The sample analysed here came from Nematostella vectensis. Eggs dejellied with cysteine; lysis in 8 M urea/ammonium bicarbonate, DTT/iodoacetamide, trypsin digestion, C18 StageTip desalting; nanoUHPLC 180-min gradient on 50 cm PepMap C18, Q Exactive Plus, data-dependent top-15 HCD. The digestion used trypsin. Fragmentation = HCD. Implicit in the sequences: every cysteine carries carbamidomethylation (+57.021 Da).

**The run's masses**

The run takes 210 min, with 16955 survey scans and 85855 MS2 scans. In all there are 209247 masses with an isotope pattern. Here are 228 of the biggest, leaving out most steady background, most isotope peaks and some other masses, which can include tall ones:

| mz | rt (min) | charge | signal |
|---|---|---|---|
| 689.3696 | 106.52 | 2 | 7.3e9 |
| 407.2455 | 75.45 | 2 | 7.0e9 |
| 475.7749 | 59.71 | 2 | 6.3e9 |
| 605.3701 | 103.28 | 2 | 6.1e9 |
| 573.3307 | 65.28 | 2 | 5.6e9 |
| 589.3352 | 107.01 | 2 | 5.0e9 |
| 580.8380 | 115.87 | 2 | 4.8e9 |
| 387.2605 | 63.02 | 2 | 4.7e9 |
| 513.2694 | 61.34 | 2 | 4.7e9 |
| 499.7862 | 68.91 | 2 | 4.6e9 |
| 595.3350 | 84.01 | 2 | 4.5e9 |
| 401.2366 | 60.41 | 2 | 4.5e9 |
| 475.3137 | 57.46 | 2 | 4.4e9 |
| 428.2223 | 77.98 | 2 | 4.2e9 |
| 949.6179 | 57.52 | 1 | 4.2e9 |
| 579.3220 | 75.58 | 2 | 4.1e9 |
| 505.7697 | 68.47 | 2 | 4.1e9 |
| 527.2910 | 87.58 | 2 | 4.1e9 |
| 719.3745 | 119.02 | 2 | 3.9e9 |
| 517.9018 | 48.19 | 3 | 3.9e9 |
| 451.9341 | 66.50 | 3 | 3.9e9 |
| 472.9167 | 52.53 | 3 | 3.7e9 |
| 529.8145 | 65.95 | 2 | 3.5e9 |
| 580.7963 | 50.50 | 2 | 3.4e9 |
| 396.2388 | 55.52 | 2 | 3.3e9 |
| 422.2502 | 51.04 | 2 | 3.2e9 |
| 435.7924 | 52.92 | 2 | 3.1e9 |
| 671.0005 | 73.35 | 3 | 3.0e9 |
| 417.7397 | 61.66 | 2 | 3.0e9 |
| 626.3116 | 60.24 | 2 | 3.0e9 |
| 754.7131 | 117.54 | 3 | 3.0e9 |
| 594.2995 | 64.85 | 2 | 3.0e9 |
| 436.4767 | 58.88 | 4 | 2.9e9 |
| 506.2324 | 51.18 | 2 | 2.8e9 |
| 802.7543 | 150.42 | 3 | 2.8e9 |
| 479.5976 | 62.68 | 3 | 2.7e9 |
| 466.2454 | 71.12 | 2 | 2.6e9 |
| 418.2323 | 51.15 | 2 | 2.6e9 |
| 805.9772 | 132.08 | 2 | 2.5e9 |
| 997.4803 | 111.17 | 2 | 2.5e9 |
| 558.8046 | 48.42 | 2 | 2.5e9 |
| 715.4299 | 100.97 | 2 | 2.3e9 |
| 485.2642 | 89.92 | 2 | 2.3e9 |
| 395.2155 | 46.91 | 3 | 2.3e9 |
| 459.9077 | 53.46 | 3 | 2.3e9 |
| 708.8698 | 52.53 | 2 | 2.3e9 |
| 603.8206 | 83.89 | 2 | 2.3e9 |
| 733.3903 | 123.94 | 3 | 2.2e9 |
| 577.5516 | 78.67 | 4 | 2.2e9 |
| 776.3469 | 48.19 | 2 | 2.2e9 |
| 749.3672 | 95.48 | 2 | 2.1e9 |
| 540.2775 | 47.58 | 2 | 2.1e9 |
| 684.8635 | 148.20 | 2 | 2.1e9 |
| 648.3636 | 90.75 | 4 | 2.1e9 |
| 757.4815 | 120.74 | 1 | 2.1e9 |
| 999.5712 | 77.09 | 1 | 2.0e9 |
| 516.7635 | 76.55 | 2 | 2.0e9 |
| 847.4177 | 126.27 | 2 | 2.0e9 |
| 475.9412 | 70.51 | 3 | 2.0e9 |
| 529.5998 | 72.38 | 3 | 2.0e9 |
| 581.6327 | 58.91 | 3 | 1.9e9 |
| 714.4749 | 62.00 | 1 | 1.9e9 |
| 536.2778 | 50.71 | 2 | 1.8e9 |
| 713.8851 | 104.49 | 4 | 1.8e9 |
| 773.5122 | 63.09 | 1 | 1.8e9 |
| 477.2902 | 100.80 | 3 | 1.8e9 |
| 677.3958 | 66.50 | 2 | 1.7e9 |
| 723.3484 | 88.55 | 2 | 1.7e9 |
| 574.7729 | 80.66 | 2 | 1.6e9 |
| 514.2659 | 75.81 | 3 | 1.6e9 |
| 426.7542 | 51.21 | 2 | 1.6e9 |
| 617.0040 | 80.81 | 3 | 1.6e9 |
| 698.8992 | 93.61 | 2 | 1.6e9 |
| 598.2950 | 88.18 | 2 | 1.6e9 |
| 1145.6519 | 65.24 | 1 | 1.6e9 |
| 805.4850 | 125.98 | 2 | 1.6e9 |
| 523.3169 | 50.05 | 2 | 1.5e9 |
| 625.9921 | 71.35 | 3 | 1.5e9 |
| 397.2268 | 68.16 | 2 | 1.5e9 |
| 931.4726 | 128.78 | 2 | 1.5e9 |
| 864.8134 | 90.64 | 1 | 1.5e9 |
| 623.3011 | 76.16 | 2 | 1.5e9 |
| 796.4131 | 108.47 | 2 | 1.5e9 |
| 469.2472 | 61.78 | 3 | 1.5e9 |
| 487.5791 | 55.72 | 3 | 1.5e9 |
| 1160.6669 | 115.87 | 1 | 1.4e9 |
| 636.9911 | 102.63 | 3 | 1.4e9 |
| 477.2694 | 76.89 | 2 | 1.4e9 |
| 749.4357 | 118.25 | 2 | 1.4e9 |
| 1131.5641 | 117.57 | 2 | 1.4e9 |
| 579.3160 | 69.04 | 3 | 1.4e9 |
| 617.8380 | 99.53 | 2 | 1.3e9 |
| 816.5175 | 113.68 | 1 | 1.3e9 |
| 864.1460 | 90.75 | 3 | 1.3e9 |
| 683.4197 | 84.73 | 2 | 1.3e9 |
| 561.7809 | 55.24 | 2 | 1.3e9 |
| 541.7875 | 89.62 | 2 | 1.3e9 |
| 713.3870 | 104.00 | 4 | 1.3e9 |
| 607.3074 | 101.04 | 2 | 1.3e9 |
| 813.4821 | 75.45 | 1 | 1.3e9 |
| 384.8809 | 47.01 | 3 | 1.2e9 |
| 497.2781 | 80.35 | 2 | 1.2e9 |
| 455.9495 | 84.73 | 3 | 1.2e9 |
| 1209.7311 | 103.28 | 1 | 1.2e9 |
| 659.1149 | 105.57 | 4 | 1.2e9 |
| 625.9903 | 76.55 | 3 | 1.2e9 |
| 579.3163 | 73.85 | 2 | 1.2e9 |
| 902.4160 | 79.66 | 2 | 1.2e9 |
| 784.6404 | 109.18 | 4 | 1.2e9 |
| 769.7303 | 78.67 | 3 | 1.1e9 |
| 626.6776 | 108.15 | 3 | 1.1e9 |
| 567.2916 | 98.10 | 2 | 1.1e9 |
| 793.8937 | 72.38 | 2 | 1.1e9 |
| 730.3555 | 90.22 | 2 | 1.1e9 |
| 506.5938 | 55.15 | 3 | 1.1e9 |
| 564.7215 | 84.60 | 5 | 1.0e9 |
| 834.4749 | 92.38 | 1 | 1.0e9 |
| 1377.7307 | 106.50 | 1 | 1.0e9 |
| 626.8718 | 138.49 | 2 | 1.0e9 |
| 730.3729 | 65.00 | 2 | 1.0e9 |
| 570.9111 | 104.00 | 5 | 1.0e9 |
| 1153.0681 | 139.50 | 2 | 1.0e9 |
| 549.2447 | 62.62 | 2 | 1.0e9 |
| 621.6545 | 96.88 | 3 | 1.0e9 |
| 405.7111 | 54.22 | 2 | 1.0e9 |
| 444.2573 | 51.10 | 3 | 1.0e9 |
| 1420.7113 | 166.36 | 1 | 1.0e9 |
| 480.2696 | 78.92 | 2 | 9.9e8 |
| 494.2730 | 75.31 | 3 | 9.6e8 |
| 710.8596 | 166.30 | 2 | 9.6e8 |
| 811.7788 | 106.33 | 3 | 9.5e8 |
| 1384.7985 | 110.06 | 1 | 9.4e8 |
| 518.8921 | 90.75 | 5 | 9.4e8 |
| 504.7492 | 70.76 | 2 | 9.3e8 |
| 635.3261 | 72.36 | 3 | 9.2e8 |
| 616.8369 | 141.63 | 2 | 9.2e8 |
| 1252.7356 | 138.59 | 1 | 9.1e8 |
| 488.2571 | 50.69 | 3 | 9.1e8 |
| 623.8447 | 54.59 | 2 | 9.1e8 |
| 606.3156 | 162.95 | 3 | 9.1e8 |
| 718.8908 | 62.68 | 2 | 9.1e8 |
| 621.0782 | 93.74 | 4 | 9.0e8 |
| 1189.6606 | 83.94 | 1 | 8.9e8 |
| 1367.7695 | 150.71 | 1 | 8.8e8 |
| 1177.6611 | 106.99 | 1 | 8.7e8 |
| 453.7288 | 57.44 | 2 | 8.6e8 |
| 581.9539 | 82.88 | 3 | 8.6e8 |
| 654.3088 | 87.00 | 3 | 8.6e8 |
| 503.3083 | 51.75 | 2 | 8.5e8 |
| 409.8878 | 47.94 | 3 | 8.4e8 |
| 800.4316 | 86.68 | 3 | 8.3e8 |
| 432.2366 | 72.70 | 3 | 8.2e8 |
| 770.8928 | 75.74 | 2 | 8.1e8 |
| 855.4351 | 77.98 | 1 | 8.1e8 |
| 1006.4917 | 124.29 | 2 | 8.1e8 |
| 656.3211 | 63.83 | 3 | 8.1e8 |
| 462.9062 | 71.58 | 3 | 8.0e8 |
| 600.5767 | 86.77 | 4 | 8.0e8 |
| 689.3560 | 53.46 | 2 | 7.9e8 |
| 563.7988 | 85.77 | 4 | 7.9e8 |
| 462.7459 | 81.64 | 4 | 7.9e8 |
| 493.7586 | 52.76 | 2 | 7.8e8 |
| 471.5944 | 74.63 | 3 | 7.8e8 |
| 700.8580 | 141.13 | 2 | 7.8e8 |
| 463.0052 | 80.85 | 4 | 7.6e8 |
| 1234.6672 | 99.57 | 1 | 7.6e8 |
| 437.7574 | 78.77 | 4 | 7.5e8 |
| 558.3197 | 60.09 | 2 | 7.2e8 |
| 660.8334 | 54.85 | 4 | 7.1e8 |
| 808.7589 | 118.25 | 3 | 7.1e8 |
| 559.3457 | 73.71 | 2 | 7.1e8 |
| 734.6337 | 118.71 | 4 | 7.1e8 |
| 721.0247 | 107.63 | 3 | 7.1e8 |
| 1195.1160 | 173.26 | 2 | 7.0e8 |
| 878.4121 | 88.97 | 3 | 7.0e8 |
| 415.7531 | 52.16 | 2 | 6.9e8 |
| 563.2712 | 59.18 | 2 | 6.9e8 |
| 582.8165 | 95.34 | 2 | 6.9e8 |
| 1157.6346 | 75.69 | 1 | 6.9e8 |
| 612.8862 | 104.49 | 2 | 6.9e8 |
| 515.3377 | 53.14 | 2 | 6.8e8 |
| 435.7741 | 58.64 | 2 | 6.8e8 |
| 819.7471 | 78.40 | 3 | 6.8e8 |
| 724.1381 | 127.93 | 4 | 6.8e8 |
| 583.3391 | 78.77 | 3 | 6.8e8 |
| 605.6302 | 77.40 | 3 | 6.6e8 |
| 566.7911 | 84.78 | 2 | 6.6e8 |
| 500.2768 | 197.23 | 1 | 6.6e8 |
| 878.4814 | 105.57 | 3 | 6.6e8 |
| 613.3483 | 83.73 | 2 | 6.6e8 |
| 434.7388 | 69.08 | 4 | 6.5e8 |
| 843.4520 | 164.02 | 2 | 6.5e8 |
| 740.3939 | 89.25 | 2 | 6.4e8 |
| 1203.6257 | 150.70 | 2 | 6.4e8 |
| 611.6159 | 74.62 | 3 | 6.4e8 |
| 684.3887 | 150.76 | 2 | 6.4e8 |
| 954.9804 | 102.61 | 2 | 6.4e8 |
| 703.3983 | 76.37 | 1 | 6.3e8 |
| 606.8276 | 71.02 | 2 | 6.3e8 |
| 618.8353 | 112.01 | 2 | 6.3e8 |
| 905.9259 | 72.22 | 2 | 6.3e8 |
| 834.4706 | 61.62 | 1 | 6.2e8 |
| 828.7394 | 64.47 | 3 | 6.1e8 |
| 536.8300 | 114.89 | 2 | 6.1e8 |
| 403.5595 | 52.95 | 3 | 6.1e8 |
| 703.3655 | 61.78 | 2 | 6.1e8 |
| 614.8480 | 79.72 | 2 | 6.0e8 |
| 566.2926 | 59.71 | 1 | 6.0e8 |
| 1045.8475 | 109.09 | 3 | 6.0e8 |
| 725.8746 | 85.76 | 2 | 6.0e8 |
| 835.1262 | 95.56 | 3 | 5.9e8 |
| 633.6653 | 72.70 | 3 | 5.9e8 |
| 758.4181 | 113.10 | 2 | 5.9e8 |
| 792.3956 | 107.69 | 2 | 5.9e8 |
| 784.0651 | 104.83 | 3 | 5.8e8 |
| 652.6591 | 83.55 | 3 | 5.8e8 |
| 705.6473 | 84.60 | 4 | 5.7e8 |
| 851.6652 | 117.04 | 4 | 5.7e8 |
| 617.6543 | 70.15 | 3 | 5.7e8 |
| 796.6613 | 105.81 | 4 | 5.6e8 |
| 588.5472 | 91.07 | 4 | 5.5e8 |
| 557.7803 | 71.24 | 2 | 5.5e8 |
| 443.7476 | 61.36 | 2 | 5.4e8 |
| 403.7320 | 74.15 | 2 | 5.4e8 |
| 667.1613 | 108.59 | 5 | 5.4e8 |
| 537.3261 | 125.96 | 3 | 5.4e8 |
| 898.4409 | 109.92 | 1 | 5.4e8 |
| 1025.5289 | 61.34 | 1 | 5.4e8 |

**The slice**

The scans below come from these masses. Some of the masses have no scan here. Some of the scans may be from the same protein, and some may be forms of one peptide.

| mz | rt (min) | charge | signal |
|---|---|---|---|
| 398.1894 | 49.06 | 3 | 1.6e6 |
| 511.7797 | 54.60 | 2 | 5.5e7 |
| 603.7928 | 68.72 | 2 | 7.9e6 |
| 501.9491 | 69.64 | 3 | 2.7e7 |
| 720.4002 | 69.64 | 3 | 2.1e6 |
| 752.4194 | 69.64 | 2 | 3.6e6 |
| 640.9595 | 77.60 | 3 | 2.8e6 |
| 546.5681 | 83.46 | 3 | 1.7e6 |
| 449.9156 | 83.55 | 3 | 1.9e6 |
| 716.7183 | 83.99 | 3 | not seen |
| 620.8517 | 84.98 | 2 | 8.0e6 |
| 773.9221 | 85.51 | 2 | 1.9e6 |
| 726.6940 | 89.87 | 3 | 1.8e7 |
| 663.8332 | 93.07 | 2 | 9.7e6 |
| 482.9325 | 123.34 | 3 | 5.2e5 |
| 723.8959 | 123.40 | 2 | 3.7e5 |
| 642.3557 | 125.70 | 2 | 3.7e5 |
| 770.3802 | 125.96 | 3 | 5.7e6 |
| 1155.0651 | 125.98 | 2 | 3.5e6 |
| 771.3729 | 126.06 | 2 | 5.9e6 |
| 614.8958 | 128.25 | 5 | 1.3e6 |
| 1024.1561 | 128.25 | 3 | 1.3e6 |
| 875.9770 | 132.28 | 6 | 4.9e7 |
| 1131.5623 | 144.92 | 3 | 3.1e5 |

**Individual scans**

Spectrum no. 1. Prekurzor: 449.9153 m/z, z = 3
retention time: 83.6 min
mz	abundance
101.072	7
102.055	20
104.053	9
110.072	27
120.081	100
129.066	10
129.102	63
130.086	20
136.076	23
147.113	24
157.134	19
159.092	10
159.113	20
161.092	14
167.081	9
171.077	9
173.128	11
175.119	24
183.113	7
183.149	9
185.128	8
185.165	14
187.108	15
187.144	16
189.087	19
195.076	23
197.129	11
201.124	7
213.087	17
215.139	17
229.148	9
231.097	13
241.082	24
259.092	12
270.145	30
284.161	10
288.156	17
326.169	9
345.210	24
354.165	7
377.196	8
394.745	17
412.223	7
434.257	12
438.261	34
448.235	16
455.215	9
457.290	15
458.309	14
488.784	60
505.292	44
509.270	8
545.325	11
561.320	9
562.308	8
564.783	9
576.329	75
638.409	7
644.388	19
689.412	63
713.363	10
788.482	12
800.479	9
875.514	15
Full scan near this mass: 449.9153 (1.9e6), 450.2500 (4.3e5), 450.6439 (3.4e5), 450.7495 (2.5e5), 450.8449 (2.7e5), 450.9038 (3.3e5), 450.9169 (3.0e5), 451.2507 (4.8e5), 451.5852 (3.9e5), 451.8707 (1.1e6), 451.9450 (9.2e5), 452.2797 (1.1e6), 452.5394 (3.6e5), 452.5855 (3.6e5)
Peak assignments: 147.113 [y1 +K]; 434.257 [y3 +MR]; 505.292 [y4 +A]; 576.329 [y5 +A]; 689.412 [y6 +L]; 345.210 [y6++]; 788.482 [y7 +V]; 394.745 [y7++]; 875.514 [y8 +S]; 438.261 [y8++]; 488.784 [y9++ +T]; 545.325 [y10++ +I]; 259.092 [b2 +EE]; 129.102 [y1-H2O]; 130.086 [y1-NH3]; 241.082 [b2-H2O]; 354.165 [b3-H2O]; 455.215 [b4-H2O]; 102.055 [a1]; 231.097 [a2]; 157.134 [internal LA-CO]; 159.113 [internal SV-CO]; 161.092 [internal TS-CO]; 171.077 [internal TS-H2O]; 185.128 [internal LA]; 187.108 [internal SV]; 187.144 [internal IT-CO]; 189.087 [internal TS]; 197.129 [internal IT-H2O]; 215.139 [internal IT]; 270.145 [internal TSV-H2O]; 288.156 [internal TSV]; 104.053 [immonium M]
Hits:
1) EEITSVLAAMRK, firm, 99%
Source protein: 60S ribosomal protein L36 (NEMVEDRAFT_v1g191823, A7SNU0)

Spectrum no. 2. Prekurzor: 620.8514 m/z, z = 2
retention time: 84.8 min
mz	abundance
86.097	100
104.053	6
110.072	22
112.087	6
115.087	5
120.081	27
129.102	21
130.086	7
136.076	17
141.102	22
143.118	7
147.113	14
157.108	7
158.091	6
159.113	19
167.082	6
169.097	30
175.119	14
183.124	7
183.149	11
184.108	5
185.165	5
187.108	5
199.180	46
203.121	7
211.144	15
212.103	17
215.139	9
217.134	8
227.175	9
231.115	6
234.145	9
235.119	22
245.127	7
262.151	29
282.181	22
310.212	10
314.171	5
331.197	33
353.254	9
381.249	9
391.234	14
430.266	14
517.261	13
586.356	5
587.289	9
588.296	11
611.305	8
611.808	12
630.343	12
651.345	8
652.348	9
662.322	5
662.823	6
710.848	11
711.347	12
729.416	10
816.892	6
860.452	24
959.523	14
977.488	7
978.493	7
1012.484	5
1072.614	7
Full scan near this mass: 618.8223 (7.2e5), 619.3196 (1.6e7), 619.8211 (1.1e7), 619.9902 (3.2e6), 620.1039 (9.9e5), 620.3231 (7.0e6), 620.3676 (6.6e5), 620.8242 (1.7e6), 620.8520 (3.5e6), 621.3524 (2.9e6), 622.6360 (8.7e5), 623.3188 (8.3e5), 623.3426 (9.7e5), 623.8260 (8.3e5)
Peak assignments: 147.113 [y1 +K]; 234.145 [y2 +S]; 331.197 [y3 +P]; 517.261 [y5 +GE]; 630.343 [y6 +I]; 729.416 [y7 +V]; 860.452 [y8 +M]; 959.523 [y9 +V]; 1072.614 [y10 +L]; 169.097 [b2 +AP]; 282.181 [b3 +L]; 381.249 [b4 +V]; 129.102 [y1-H2O]; 130.086 [y1-NH3]; 314.171 [y3-NH3]; 141.102 [a2]; 353.254 [a4]; 310.212 [internal PLV]; 86.097 [immonium L/I]; 104.053 [immonium M]
Hits:
1) APLVMVIGEPSK, firm, 99%
Source protein: Peptidase M16 C-terminal domain-containing protein (NEMVEDRAFT_v1g246739, A7SQB7)

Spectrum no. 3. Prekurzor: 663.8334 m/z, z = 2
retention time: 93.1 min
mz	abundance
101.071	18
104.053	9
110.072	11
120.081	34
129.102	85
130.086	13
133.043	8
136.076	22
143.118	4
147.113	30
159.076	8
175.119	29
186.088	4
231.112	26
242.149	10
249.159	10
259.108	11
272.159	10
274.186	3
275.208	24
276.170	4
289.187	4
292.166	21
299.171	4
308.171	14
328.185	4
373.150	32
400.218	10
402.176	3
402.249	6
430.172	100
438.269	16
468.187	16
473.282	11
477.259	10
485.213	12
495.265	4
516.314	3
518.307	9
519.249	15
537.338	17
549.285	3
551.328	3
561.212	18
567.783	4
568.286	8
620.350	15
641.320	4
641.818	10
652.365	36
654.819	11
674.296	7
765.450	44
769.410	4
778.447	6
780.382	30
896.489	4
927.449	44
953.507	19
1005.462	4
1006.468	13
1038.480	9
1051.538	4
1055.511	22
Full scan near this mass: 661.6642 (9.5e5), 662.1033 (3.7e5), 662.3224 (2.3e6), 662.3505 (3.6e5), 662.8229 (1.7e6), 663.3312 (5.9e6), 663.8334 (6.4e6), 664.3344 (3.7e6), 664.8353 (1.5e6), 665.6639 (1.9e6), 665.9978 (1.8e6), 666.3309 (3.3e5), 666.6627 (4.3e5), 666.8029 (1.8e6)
Peak assignments: 175.119 [y1 +R]; 274.186 [y2 +V]; 402.249 [y3 +Q]; 473.282 [y4 +A]; 620.350 [y5 +F]; 780.382 [y6 +C]; 927.449 [y7 +F]; 1055.511 [y8 +Q]; 159.076 [b2 +TG]; 272.159 [b3 +I]; 400.218 [b4 +Q]; 1038.480 [y8-NH3]; 299.171 [internal GIQ]; 101.071 [immonium Q]; 120.081 [immonium F]; 133.043 [immonium C(cam)]
Hits:
1) TGIQFCFAQVR, firm, 99%
Source protein: Peptidase M16 C-terminal domain-containing protein (NEMVEDRAFT_v1g246739, A7SQB7)

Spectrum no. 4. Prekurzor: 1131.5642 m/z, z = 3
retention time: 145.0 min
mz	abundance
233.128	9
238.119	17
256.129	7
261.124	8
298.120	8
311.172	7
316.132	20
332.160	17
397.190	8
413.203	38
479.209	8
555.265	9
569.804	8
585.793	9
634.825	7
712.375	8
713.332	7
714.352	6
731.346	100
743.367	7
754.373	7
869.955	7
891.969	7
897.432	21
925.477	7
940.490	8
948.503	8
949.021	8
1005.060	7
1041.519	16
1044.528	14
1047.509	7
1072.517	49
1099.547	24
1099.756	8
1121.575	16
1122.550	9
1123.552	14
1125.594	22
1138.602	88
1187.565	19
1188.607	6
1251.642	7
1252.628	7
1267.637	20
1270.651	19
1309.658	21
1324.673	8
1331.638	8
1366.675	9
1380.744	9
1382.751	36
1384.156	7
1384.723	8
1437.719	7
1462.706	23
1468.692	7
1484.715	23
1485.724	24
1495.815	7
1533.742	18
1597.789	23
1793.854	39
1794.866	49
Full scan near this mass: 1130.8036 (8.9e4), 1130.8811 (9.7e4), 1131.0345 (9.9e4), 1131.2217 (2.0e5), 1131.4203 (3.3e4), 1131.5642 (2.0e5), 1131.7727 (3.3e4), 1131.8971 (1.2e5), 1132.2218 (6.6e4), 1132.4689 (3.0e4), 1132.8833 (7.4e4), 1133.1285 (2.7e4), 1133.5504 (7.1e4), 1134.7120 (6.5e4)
Peak assignments: 712.375 [y6]; 925.477 [y8 +NV]; 1187.565 [y10 +FD]; 1462.706 [y12 +FQ]; 1533.742 [y13 +A]; 1793.854 [y15 +PY]; 897.432 [y15++]; 731.346 [b7]; 1072.517 [b10 +PPF]; 634.825 [b12++ +PV]; 1484.715 [b14 +TD]; 1597.789 [b15 +I]; 713.332 [b7-H2O]; 1331.638 [b24-NH3++]; 1044.528 [a10]; 332.160 [internal PYA]; 413.203 [internal PVTD]; 1485.724 [b14 M+1]; 1794.866 [y15 M+1]
Hits:
1) RPGSFADPPFPVTDIPYAFQFDNVSTMFVK at M+2, good, 90%
Source protein: Peptidase M16 C-terminal domain-containing protein (NEMVEDRAFT_v1g246739, A7SQB7)

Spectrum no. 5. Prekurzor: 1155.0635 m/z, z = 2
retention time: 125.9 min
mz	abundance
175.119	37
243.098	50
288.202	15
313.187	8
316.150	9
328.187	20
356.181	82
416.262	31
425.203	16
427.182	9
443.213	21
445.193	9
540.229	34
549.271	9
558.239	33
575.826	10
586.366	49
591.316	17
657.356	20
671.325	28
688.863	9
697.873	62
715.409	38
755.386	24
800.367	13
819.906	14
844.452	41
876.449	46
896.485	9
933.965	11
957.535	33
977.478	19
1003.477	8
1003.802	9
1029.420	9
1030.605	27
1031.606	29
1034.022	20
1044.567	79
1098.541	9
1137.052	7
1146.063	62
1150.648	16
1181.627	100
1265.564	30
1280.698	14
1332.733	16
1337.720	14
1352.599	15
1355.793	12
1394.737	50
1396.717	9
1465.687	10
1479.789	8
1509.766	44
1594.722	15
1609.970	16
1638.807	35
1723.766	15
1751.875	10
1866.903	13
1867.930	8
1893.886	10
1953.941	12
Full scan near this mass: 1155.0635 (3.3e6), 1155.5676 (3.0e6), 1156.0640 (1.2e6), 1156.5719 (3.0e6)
Peak assignments: 175.119 [y1 +R]; 288.202 [y2 +I]; 416.262 [y3 +Q]; 586.366 [y5 +GI]; 715.409 [y6 +E]; 844.452 [y7 +E]; 957.535 [y8 +L]; 1044.567 [y9 +S]; 1265.564 [b12]; 1352.599 [b13 +S]; 1465.687 [b14 +L]; 1594.722 [b15 +E]; 1723.766 [b16 +E]; 1893.886 [b18 +GI]; 1146.063 [precursor-H2O++]; 316.150 [internal LSD]; 445.193 [internal ELSD]
Hits:
1) SELSDLEDGGVYSLEEGIQIR, good, 85%
2) something unlisted, speculative, 15%
Source protein: trans-L-3-hydroxyproline dehydratase (NEMVEDRAFT_v1g231235, A7SZV9)

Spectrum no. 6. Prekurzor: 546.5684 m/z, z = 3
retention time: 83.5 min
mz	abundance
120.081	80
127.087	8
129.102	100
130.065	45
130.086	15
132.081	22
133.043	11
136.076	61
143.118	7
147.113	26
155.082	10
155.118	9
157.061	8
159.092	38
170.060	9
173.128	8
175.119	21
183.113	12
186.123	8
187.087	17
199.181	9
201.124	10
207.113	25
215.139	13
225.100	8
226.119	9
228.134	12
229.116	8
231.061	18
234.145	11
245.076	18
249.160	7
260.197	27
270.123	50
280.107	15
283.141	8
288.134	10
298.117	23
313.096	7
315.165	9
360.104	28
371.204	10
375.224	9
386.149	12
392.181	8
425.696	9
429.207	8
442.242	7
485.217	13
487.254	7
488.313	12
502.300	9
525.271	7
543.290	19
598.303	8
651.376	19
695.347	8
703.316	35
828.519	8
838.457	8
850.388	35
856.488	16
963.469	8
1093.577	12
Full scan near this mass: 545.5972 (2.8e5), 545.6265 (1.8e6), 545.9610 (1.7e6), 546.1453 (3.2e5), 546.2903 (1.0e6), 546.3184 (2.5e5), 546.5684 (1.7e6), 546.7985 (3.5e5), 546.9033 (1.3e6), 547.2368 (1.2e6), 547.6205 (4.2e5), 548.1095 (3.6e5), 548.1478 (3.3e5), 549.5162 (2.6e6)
Peak assignments: 147.113 [y1 +K]; 234.145 [y2 +S]; 371.204 [y3 +H]; 442.242 [y4 +A]; 543.290 [y5 +T]; 703.316 [y6 +C]; 850.388 [y7 +F]; 425.696 [y7++]; 963.469 [y8 +L]; 129.102 [y1-H2O]; 130.086 [y1-NH3]; 525.271 [y5-H2O]; 298.117 [b2-H2O]; 288.134 [a2]; 360.104 [internal DDE]; 120.081 [immonium F]; 133.043 [immonium C(cam)]; 159.092 [immonium W]
Hits:
1) EWDDELFCTAHSK, firm, 99%
Source protein: GH18 domain-containing protein (NEMVEDRAFT_v1g171613, A7SKK4)

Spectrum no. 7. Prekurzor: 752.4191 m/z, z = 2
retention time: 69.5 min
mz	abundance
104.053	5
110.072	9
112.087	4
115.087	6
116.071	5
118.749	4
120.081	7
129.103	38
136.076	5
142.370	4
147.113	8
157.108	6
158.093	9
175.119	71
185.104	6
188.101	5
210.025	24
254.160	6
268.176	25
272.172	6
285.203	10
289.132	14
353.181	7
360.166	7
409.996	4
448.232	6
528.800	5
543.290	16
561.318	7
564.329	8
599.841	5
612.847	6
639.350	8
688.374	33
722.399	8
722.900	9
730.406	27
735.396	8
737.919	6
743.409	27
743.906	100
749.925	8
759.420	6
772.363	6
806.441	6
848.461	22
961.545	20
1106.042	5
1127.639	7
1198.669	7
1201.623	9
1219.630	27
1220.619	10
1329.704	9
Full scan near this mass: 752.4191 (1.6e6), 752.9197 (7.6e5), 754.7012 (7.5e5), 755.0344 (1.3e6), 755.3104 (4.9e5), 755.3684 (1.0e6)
Peak assignments: 175.119 [y1 +R]; 448.232 [y4 +AAM]; 561.318 [y5 +L]; 848.461 [y8 +TSV]; 961.545 [y9 +I]; 1219.630 [y11 +EE]; 688.374 [y12++ +R]; 285.203 [b2 +KR]; 543.290 [b4 +EE]; 528.800 [b9++]; 1127.639 [b10 +A]; 564.329 [b10++]; 1198.669 [b11 +A]; 599.841 [b11++]; 1329.704 [b12 +M]; 157.108 [y1-H2O]; 158.093 [y1-NH3]; 289.132 [y2-NH3]; 360.166 [y3-NH3]; 1201.623 [y11-H2O]; 268.176 [b2-NH3]; 639.350 [b5-NH3]; 743.409 [precursor-H2O++]; 743.906 [precursor-NH3++]; 104.053 [immonium M]; 112.087 [immonium R-NH3]
Hits:
1) KREEITSVLAAMR, firm, 99%
Source protein: 60S ribosomal protein L36 (NEMVEDRAFT_v1g191823, A7SNU0)

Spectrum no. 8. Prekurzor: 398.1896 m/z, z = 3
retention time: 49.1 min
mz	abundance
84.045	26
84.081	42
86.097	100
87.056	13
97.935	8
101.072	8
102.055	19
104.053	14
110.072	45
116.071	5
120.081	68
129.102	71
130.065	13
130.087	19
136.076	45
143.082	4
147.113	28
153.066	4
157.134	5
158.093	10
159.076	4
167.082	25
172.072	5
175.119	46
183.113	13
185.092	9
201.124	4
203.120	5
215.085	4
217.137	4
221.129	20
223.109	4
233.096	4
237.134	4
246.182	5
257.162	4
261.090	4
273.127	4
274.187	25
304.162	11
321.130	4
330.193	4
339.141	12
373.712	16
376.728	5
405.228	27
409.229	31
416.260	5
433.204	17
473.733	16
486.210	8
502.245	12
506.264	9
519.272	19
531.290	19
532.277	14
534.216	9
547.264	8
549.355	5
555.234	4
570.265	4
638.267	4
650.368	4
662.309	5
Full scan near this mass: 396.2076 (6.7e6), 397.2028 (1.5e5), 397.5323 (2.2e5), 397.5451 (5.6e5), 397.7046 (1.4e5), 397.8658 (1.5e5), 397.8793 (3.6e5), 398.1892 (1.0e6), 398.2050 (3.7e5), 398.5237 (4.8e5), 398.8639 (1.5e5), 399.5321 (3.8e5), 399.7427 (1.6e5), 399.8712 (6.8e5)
Peak assignments: 175.119 [y1 +R]; 274.187 [y2 +V]; 405.228 [y3 +M]; 203.120 [y3++]; 519.272 [y4 +N]; 339.141 [b3 +SNH]; 486.210 [b4 +F]; 158.093 [y1-NH3]; 257.162 [y2-NH3]; 502.245 [y4-NH3]; 321.130 [b3-H2O]; 555.234 [b5-H2O]; 87.056 [immonium N]; 104.053 [immonium M]; 110.072 [immonium H]; 120.081 [immonium F]
Hits:
1) SNHFSTNMVR, firm, 99%
Source protein: Peptidase M16 C-terminal domain-containing protein (NEMVEDRAFT_v1g246739, A7SQB7)

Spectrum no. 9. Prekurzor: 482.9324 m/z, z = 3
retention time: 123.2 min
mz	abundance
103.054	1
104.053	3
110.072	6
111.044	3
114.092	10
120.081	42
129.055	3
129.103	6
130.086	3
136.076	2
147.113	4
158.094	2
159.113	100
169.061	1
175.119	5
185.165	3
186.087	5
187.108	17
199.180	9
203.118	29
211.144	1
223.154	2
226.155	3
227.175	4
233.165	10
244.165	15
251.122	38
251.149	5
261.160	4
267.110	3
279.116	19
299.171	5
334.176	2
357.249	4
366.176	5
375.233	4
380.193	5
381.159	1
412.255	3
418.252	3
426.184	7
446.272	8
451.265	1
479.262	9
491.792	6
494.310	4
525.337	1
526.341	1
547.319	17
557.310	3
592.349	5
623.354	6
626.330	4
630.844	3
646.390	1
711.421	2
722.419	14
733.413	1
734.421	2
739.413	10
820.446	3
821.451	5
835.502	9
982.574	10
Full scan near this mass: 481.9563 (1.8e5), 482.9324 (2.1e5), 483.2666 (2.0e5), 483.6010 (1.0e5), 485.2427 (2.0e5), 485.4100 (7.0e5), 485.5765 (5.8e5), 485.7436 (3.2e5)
Peak assignments: 147.113 [y1 +K]; 244.165 [y2 +P]; 357.249 [y3 +L]; 494.310 [y4 +H]; 623.354 [y5 +E]; 722.419 [y6 +V]; 835.502 [y7 +L]; 418.252 [y7++]; 982.574 [y8 +F]; 491.792 [y8++]; 557.310 [y9++ +M]; 630.844 [y10++ +F]; 187.108 [b2 +SV]; 334.176 [b3 +F]; 129.103 [y1-H2O]; 130.086 [y1-NH3]; 226.155 [y2-H2O]; 159.113 [a2]; 211.144 [internal LP]; 223.154 [internal HL-CO]; 233.165 [internal FL-CO]; 251.122 [internal FM-CO]; 251.149 [internal HL]; 261.160 [internal FL]; 267.110 [internal EH]; 279.116 [internal FM]; 366.176 [internal VEH]; 380.193 [internal EHL]; 426.184 [internal FMF]; 479.262 [internal LVEH]; 104.053 [immonium M]; 110.072 [immonium H]; 120.081 [immonium F]
Hits:
1) SVFMFLVEHLPK, firm, 99%
Source protein: Coiled-coil domain-containing protein 22 homolog (v1g180167, A7RNG8)

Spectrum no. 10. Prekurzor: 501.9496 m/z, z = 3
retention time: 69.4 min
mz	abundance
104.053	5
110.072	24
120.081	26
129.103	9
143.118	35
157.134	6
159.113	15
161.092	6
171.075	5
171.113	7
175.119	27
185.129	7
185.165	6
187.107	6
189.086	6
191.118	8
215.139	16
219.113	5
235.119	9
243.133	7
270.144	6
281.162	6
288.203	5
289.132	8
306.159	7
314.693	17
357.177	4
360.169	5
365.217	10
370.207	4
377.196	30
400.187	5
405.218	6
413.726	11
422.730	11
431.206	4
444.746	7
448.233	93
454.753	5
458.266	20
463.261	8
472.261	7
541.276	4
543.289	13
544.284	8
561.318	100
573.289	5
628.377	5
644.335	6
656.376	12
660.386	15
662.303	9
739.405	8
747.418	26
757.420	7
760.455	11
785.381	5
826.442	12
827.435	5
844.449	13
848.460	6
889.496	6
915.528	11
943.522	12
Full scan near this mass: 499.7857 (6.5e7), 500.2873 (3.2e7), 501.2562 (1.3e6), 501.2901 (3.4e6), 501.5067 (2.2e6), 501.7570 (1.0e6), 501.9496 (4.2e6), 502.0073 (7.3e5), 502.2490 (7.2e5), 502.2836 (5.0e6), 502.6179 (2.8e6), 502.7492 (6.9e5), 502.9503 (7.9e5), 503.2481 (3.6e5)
Same neutral mass as scan 7, at another charge and at about the same time. Recurring here: that scan's b4, y1, y4, y5 and y8.
Peak assignments: 175.119 [y1 +R]; 306.159 [y2 +M]; 377.196 [y3 +A]; 448.233 [y4 +A]; 561.318 [y5 +L]; 281.162 [y5++]; 660.386 [y6 +V]; 747.418 [y7 +S]; 848.460 [y8 +T]; 543.289 [b4]; 656.376 [b5 +I]; 757.420 [b6 +T]; 844.449 [b7 +S]; 422.730 [b7++]; 943.522 [b8 +V]; 472.261 [b8++]; 289.132 [y2-NH3]; 360.169 [y3-NH3]; 431.206 [y4-NH3]; 739.405 [b6-H2O]; 370.207 [b6-H2O++]; 826.442 [b7-H2O]; 413.726 [b7-H2O++]; 463.261 [b8-H2O++]; 628.377 [a5]; 915.528 [a8]; 157.134 [internal LA-CO]; 159.113 [internal SV-CO]; 161.092 [internal TS-CO]; 171.075 [internal TS-H2O]; 185.129 [internal LA]; 187.107 [internal SV]; 189.086 [internal TS]; 215.139 [internal IT]; 243.133 [internal EI]; 104.053 [immonium M]
Hits:
1) KREEITSVLAAMR, firm, 99%
Source protein: 60S ribosomal protein L36 (NEMVEDRAFT_v1g191823, A7SNU0)

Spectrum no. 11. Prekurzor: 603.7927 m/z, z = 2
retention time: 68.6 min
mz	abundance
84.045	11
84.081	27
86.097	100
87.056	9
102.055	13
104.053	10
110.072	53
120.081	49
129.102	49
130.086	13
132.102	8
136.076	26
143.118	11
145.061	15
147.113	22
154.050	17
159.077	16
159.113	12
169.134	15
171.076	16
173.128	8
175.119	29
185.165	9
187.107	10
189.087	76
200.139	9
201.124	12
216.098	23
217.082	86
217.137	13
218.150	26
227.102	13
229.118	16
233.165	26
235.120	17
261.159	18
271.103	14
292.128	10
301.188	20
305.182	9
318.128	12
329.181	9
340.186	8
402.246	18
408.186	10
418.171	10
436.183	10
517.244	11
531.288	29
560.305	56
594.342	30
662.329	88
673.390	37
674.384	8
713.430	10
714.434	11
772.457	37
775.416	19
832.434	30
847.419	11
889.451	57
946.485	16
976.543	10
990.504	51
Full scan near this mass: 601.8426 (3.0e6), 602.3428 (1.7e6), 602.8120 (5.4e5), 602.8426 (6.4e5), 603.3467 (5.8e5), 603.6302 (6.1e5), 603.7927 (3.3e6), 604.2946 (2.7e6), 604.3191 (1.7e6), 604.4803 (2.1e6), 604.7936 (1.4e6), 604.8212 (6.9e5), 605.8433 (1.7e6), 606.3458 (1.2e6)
Peak assignments: 175.119 [y1 +R]; 402.246 [y3 +NL]; 531.288 [y4 +E]; 662.329 [y5 +M]; 775.416 [y6 +I]; 832.434 [y7 +G]; 889.451 [y8 +G]; 990.504 [y9 +T]; 217.082 [b2 +SE]; 318.128 [b3 +T]; 189.087 [a2]; 216.098 [internal TGG]; 329.181 [internal TGGI]; 84.045 [immonium E-H2O]; 86.097 [immonium L/I]; 87.056 [immonium N]; 102.055 [immonium E]; 104.053 [immonium M]
Hits:
1) SETGGIMENLR, firm, 99%
Source protein: Peptidase M16 C-terminal domain-containing protein (NEMVEDRAFT_v1g246739, A7SQB7)

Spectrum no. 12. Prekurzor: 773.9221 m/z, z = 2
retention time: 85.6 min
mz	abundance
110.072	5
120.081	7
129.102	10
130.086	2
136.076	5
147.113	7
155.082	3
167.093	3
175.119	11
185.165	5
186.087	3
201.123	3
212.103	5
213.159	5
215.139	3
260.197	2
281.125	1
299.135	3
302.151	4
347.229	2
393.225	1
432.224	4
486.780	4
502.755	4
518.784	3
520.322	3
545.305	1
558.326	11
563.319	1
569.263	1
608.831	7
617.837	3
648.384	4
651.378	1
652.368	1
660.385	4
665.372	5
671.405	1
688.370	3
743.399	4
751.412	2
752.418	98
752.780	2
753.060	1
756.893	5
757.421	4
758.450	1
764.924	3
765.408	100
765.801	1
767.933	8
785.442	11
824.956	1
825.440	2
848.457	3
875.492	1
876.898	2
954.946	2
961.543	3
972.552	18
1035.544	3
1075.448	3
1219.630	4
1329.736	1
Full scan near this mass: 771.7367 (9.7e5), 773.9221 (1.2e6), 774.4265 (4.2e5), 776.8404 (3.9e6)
Relative to scan 10, this peptide measures about 43.00 Da heavier. Recurring here: that scan's y1, y6 and y8.
Peak assignments: 175.119 [y1 +R]; 660.385 [y6]; 848.457 [y8 +TS]; 961.543 [y9 +I]; 1219.630 [y11 +EE]; 688.370 [y12++ +R]; 569.263 [b4-NH3]; 764.924 [precursor-H2O++]; 765.408 [precursor-NH3++]
Hits:
1) [+43.0058]-KREEITSVLAAMR, tentative, 60%
2) K[+43.0058]REEITSVLAAMR, speculative, 10%
3) something unlisted, speculative, 30%
Source protein: 60S ribosomal protein L36 (NEMVEDRAFT_v1g191823, A7SNU0), if the peptide is right

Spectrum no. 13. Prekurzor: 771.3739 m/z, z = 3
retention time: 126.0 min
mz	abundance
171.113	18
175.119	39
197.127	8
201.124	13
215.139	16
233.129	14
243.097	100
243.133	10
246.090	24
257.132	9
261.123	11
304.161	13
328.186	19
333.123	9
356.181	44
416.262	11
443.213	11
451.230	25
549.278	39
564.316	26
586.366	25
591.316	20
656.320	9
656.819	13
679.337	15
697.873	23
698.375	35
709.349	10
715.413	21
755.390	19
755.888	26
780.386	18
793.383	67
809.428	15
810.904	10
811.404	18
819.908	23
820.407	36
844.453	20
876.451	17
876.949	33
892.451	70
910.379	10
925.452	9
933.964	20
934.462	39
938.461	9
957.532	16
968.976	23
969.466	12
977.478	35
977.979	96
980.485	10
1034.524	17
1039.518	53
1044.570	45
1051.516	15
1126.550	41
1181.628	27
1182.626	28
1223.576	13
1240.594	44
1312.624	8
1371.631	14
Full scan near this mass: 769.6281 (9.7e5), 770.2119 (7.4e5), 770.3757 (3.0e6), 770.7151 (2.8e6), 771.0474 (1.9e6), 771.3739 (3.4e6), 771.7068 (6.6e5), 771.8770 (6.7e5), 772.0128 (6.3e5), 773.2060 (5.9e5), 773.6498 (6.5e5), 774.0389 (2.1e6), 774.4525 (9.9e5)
Peak assignments: 175.119 [y1 +R]; 416.262 [y3 +QI]; 586.366 [y5 +GI]; 715.413 [y6 +E]; 844.453 [y7 +E]; 957.532 [y8 +L]; 1044.570 [y9 +S]; 938.461 [y17-NH3++]
Hits:
1) SELSDLEDGGVYSLEEGIQIR at M+3, good, 90%
Source protein: trans-L-3-hydroxyproline dehydratase (NEMVEDRAFT_v1g231235, A7SZV9)

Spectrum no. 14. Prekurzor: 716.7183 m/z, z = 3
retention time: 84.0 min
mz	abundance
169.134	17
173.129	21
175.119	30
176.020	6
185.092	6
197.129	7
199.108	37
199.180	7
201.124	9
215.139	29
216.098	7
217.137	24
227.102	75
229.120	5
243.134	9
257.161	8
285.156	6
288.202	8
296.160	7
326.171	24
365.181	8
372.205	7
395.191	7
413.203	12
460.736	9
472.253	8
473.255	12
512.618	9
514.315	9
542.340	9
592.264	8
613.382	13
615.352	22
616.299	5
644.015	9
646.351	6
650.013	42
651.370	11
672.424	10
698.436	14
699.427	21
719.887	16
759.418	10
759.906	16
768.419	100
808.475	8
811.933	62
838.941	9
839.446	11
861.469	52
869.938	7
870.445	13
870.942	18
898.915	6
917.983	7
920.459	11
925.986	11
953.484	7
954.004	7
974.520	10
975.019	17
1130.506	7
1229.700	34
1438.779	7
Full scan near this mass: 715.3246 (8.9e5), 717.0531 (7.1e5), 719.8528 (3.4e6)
Peak assignments: 808.475 [y7]; 1438.779 [y13]; 719.887 [y13++]; 768.419 [y14++ +P]; 811.933 [y15++ +S]; 861.469 [y16++ +V]; 925.986 [y17++ +E]; 974.520 [y18++ +P]; 650.013 [y18+++]; 201.124 [b2 +SL]; 759.418 [y14-H2O++]; 759.906 [y14-NH3++]; 173.129 [a2]; 326.171 [internal PEV]; 413.203 [internal PEVS]; 975.019 [y18++ M+1]
Hits:
1) SLPEVSPPSAFLDRPLTHGK, good, 90%
Source protein: Peptidase M16 C-terminal domain-containing protein (NEMVEDRAFT_v1g246739, A7SQB7)

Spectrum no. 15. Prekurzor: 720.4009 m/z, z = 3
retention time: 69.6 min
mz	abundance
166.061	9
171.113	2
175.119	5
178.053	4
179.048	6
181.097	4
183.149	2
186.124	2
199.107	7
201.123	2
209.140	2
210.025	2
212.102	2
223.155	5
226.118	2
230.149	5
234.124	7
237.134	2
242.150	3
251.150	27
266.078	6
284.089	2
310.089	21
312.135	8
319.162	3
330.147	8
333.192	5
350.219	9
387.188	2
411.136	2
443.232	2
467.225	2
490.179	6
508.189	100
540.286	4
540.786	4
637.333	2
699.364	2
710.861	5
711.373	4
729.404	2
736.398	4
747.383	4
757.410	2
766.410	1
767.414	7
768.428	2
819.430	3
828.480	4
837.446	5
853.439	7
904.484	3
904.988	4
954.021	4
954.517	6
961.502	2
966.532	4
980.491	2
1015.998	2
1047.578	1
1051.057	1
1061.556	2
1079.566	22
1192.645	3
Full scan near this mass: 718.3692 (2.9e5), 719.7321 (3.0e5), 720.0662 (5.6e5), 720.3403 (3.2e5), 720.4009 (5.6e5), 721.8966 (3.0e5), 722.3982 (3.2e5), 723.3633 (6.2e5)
Peak assignments: 333.192 [y2 +WK]; 767.414 [y6]; 1079.566 [y9 +PTN]; 540.286 [y9++]; 1192.645 [y10 +I]; 904.484 [y16++]; 954.021 [y17++ +V]; 251.150 [b2 +IH]; 350.219 [b3 +V]; 637.333 [b6 +TAD]; 736.398 [b7 +V]; 837.446 [b8 +T]; 1061.556 [y9-H2O]; 819.430 [b8-H2O]; 223.155 [a2]; 387.188 [internal VTAD]; 540.786 [y9++ M+1]; 904.988 [y16++ M+1]; 954.517 [y17++ M+1]
Hits:
1) IHVTADVTKIPTNPHTVWK at M+2, firm, 99%
Source protein: Peptidase M16 C-terminal domain-containing protein (NEMVEDRAFT_v1g246739, A7SQB7)

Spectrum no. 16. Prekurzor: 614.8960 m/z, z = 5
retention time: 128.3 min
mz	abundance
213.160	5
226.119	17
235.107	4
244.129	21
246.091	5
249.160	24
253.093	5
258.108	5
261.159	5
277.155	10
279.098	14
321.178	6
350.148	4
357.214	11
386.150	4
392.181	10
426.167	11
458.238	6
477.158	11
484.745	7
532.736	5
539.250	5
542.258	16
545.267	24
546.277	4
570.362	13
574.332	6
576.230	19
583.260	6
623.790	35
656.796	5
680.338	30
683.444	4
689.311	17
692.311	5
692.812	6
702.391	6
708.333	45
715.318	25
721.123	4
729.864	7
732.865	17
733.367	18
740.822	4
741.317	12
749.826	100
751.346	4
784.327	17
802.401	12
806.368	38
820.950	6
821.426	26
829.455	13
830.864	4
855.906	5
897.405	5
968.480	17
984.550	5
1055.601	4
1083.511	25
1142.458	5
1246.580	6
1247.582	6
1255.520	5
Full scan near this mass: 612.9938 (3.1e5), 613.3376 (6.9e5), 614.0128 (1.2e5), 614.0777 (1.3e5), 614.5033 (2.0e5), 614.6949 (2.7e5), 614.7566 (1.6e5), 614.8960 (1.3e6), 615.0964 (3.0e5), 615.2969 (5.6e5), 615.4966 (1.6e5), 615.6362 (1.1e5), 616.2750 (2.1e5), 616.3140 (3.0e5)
Peak assignments: 321.178 [y3 +SSK]; 458.238 [y4 +H]; 545.267 [y5 +S]; 708.333 [y6 +Y]; 821.426 [y7 +L]; 968.480 [y8 +F]; 484.745 [y8++]; 1083.511 [y9 +D]; 542.258 [y9++]; 1246.580 [y10 +Y]; 623.790 [y10++]; 680.338 [y11++ +I]; 729.864 [y12++ +V]; 244.129 [b2 +DK]; 357.214 [b3 +I]; 715.318 [b6 +END]; 532.736 [b9++ +PHD]; 583.260 [b10++ +T]; 656.796 [b11++ +F]; 692.311 [b12++ +A]; 749.826 [b13++ +D]; 806.368 [b14++ +L]; 855.906 [b15++ +V]; 226.119 [b2-H2O]; 740.822 [b13-H2O++]; 741.317 [b13-NH3++]; 213.160 [internal LV]; 249.160 [internal IY-CO]; 253.093 [internal HD]; 261.159 [internal FL]; 277.155 [internal IY]; 279.098 [internal YD]; 350.148 [internal DPH]; 392.181 [internal IYD]; 426.167 [internal YDF]; 539.250 [internal IYDF]; 692.812 [b12++ M+1]; 1247.582 [y10 M+1]
Hits:
1) DKIENDPHDTFADLVIYDFLYSHSSK at M+1, firm, 99%
Source protein: Peptidase M16 C-terminal domain-containing protein (NEMVEDRAFT_v1g246739, A7SQB7)

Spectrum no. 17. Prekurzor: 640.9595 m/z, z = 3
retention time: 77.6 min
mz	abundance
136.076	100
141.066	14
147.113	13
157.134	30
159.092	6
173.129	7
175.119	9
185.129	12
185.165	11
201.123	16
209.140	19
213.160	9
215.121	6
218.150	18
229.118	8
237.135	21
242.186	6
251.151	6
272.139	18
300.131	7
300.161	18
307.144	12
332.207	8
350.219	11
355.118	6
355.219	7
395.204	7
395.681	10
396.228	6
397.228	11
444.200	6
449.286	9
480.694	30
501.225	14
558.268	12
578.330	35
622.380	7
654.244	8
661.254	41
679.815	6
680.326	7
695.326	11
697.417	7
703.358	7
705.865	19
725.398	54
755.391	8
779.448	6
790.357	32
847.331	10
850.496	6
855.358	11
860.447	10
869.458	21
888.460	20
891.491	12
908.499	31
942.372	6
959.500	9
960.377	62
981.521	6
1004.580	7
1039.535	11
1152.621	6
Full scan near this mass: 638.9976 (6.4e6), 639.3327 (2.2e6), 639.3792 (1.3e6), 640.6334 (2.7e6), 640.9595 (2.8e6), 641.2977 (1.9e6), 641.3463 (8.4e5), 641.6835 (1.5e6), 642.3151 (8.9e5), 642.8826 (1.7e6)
Peak assignments: 147.113 [y1 +K]; 307.144 [y2 +C]; 444.200 [y3 +H]; 501.225 [y4 +G]; 661.254 [y5 +C]; 847.331 [y6 +W]; 960.377 [y7 +P[+15.9949]]; 480.694 [y7++]; 237.135 [b2 +HV]; 350.219 [b3 +L]; 449.286 [b4 +V]; 332.207 [b3-H2O]; 209.140 [a2]; 355.118 [internal CGH]; 654.244 [internal P[+15.9949]WCGH]; 136.076 [immonium Y]; 159.092 [immonium W]
Hits:
1) HVLVMFYAP[+15.9949]WCGHCK, fair, 75%
2) HVLVMFYAPW[+15.9949]CGHCK, speculative, 20%
Source protein: Thioredoxin domain-containing protein (NEMVEDRAFT_v1g104241, A7S4E6)

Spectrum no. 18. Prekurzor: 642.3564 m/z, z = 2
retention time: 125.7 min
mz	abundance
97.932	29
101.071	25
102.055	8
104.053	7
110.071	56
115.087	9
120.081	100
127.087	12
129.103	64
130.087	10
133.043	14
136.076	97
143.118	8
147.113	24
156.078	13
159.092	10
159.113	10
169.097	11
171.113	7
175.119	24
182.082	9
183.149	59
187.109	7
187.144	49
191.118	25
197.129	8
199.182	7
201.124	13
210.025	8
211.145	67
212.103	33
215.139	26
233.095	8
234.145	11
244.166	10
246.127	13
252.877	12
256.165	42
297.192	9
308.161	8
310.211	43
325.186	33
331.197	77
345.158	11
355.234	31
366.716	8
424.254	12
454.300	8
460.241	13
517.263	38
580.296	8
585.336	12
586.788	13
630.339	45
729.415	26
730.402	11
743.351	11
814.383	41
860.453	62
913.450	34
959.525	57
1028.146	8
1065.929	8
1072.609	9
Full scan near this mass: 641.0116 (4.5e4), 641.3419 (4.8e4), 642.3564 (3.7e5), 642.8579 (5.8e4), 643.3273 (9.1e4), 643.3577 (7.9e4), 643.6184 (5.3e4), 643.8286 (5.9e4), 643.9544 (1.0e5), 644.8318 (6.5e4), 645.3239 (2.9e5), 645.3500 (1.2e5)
Compared with scan 2, this peptide measures about 43.01 Da heavier. The peaks in common include scan 2's y2, y3, y5, y6, y7, y8, y9 and y10. Shifted by that mass: that scan's b2 to 212.103, b3 to 325.186, b4 to 424.254.
Peak assignments: 147.113 [y1 +K]; 234.145 [y2 +S]; 331.197 [y3 +P]; 460.241 [y4 +E]; 517.263 [y5 +G]; 630.339 [y6 +I]; 729.415 [y7 +V]; 860.453 [y8 +M]; 959.525 [y9 +V]; 1072.609 [y10 +L]; 585.336 [y11++ +P]; 212.103 [b2 +[+43.0058]-AP]; 325.186 [b3 +L]; 424.254 [b4 +V]; 129.103 [y1-H2O]; 130.087 [y1-NH3]; 297.192 [a3]; 310.211 [internal PLV]; 102.055 [immonium E]; 104.053 [immonium M]
Hits:
1) [+43.0058]-APLVMVIGEPSK, good, 85%
2) something unlisted, speculative, 15%
Source protein: Peptidase M16 C-terminal domain-containing protein (NEMVEDRAFT_v1g246739, A7SQB7)

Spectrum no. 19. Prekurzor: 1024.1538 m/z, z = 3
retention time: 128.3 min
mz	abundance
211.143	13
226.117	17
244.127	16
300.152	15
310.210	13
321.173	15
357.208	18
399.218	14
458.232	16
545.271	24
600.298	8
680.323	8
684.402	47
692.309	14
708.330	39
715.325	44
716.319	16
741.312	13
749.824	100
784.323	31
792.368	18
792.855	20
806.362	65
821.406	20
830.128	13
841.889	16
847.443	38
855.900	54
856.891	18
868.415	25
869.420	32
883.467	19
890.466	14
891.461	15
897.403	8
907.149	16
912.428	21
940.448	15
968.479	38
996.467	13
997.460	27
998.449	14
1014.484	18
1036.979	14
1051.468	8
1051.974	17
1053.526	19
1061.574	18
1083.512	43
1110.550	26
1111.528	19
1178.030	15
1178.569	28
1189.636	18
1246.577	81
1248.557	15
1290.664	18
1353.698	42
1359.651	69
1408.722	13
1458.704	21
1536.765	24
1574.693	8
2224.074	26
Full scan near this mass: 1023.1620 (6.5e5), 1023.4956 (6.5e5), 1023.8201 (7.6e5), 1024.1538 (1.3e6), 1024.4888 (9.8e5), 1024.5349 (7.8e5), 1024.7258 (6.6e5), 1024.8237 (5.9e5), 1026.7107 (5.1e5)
Peak assignments: 321.173 [y3 +SSK]; 458.232 [y4 +H]; 545.271 [y5 +S]; 708.330 [y6 +Y]; 821.406 [y7 +L]; 968.479 [y8 +F]; 1083.512 [y9 +D]; 1246.577 [y10 +Y]; 1359.651 [y11 +I]; 680.323 [y11++]; 1458.704 [y12 +V]; 244.127 [b2 +DK]; 357.208 [b3 +I]; 600.298 [b5 +EN]; 715.325 [b6 +D]; 692.309 [b12++]; 749.824 [b13++ +D]; 806.362 [b14++ +L]; 855.900 [b15++ +V]; 912.428 [b16++ +I]; 1051.468 [b18++ +YD]; 226.117 [b2-H2O]; 741.312 [b13-NH3++]; 300.152 [internal ADL]; 1051.974 [b18++ M+1]
Hits:
1) DKIENDPHDTFADLVIYDFLYSHSSK at M+1, firm, 99%
Source protein: Peptidase M16 C-terminal domain-containing protein (NEMVEDRAFT_v1g246739, A7SQB7)

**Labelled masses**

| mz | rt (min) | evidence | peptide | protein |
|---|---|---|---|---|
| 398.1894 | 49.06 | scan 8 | SNHFSTNMVR | Peptidase M16 C-terminal domain-containing protein (A7SQB7) |
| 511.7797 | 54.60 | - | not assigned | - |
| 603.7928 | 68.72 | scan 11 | SETGGIMENLR | Peptidase M16 C-terminal domain-containing protein (A7SQB7) |
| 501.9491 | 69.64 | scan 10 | KREEITSVLAAMR | 60S ribosomal protein L36 (A7SNU0) |
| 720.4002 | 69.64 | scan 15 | IHVTADVTKIPTNPHTVWK at M+2 | Peptidase M16 C-terminal domain-containing protein (A7SQB7) |
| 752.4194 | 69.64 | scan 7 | KREEITSVLAAMR | 60S ribosomal protein L36 (A7SNU0) |
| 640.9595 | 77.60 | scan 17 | HVLVMFYAP[+15.9949]WCGHCK (site uncertain) | Thioredoxin domain-containing protein (A7S4E6) |
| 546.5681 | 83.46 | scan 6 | EWDDELFCTAHSK | GH18 domain-containing protein (A7SKK4) |
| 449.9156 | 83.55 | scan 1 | EEITSVLAAMRK | 60S ribosomal protein L36 (A7SNU0) |
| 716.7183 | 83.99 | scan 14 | SLPEVSPPSAFLDRPLTHGK | Peptidase M16 C-terminal domain-containing protein (A7SQB7) |
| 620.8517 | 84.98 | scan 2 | APLVMVIGEPSK | Peptidase M16 C-terminal domain-containing protein (A7SQB7) |
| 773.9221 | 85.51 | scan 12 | [+43.0058]-KREEITSVLAAMR (uncertain) | 60S ribosomal protein L36 (A7SNU0), if the peptide is right |
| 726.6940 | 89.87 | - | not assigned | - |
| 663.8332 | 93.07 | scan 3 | TGIQFCFAQVR | Peptidase M16 C-terminal domain-containing protein (A7SQB7) |
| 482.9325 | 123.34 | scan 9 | SVFMFLVEHLPK | v1g180167 |
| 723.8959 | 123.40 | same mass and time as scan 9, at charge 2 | SVFMFLVEHLPK | v1g180167 |
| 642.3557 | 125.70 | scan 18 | [+43.0058]-APLVMVIGEPSK | Peptidase M16 C-terminal domain-containing protein (A7SQB7) |
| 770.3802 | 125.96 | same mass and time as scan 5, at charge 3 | SELSDLEDGGVYSLEEGIQIR | trans-L-3-hydroxyproline dehydratase (A7SZV9) |
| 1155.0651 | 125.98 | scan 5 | SELSDLEDGGVYSLEEGIQIR | trans-L-3-hydroxyproline dehydratase (A7SZV9) |
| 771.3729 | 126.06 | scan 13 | SELSDLEDGGVYSLEEGIQIR at M+3 | trans-L-3-hydroxyproline dehydratase (A7SZV9) |
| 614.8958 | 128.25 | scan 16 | DKIENDPHDTFADLVIYDFLYSHSSK at M+1 | Peptidase M16 C-terminal domain-containing protein (A7SQB7) |
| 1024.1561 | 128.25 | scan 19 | DKIENDPHDTFADLVIYDFLYSHSSK at M+1 | Peptidase M16 C-terminal domain-containing protein (A7SQB7) |
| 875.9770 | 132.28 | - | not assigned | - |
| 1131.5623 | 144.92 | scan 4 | RPGSFADPPFPVTDIPYAFQFDNVSTMFVK at M+2 | Peptidase M16 C-terminal domain-containing protein (A7SQB7) |

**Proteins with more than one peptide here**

- Scans 1, 7 and 10: 2 peptides of 60S ribosomal protein L36 (NEMVEDRAFT_v1g191823, A7SNU0). These scans cover residues 86-99 of its 106 residues. Scan 12 may belong here too.
- Scans 2, 3, 4, 8, 11, 14, 15, 16, 18 and 19: 8 peptides of Peptidase M16 C-terminal domain-containing protein (NEMVEDRAFT_v1g246739, A7SQB7). These scans cover residues 27-37, 217-227, 423-448, 482-493, 565-594, 734-743, 781-799 and 813-832 of its 1084 residues.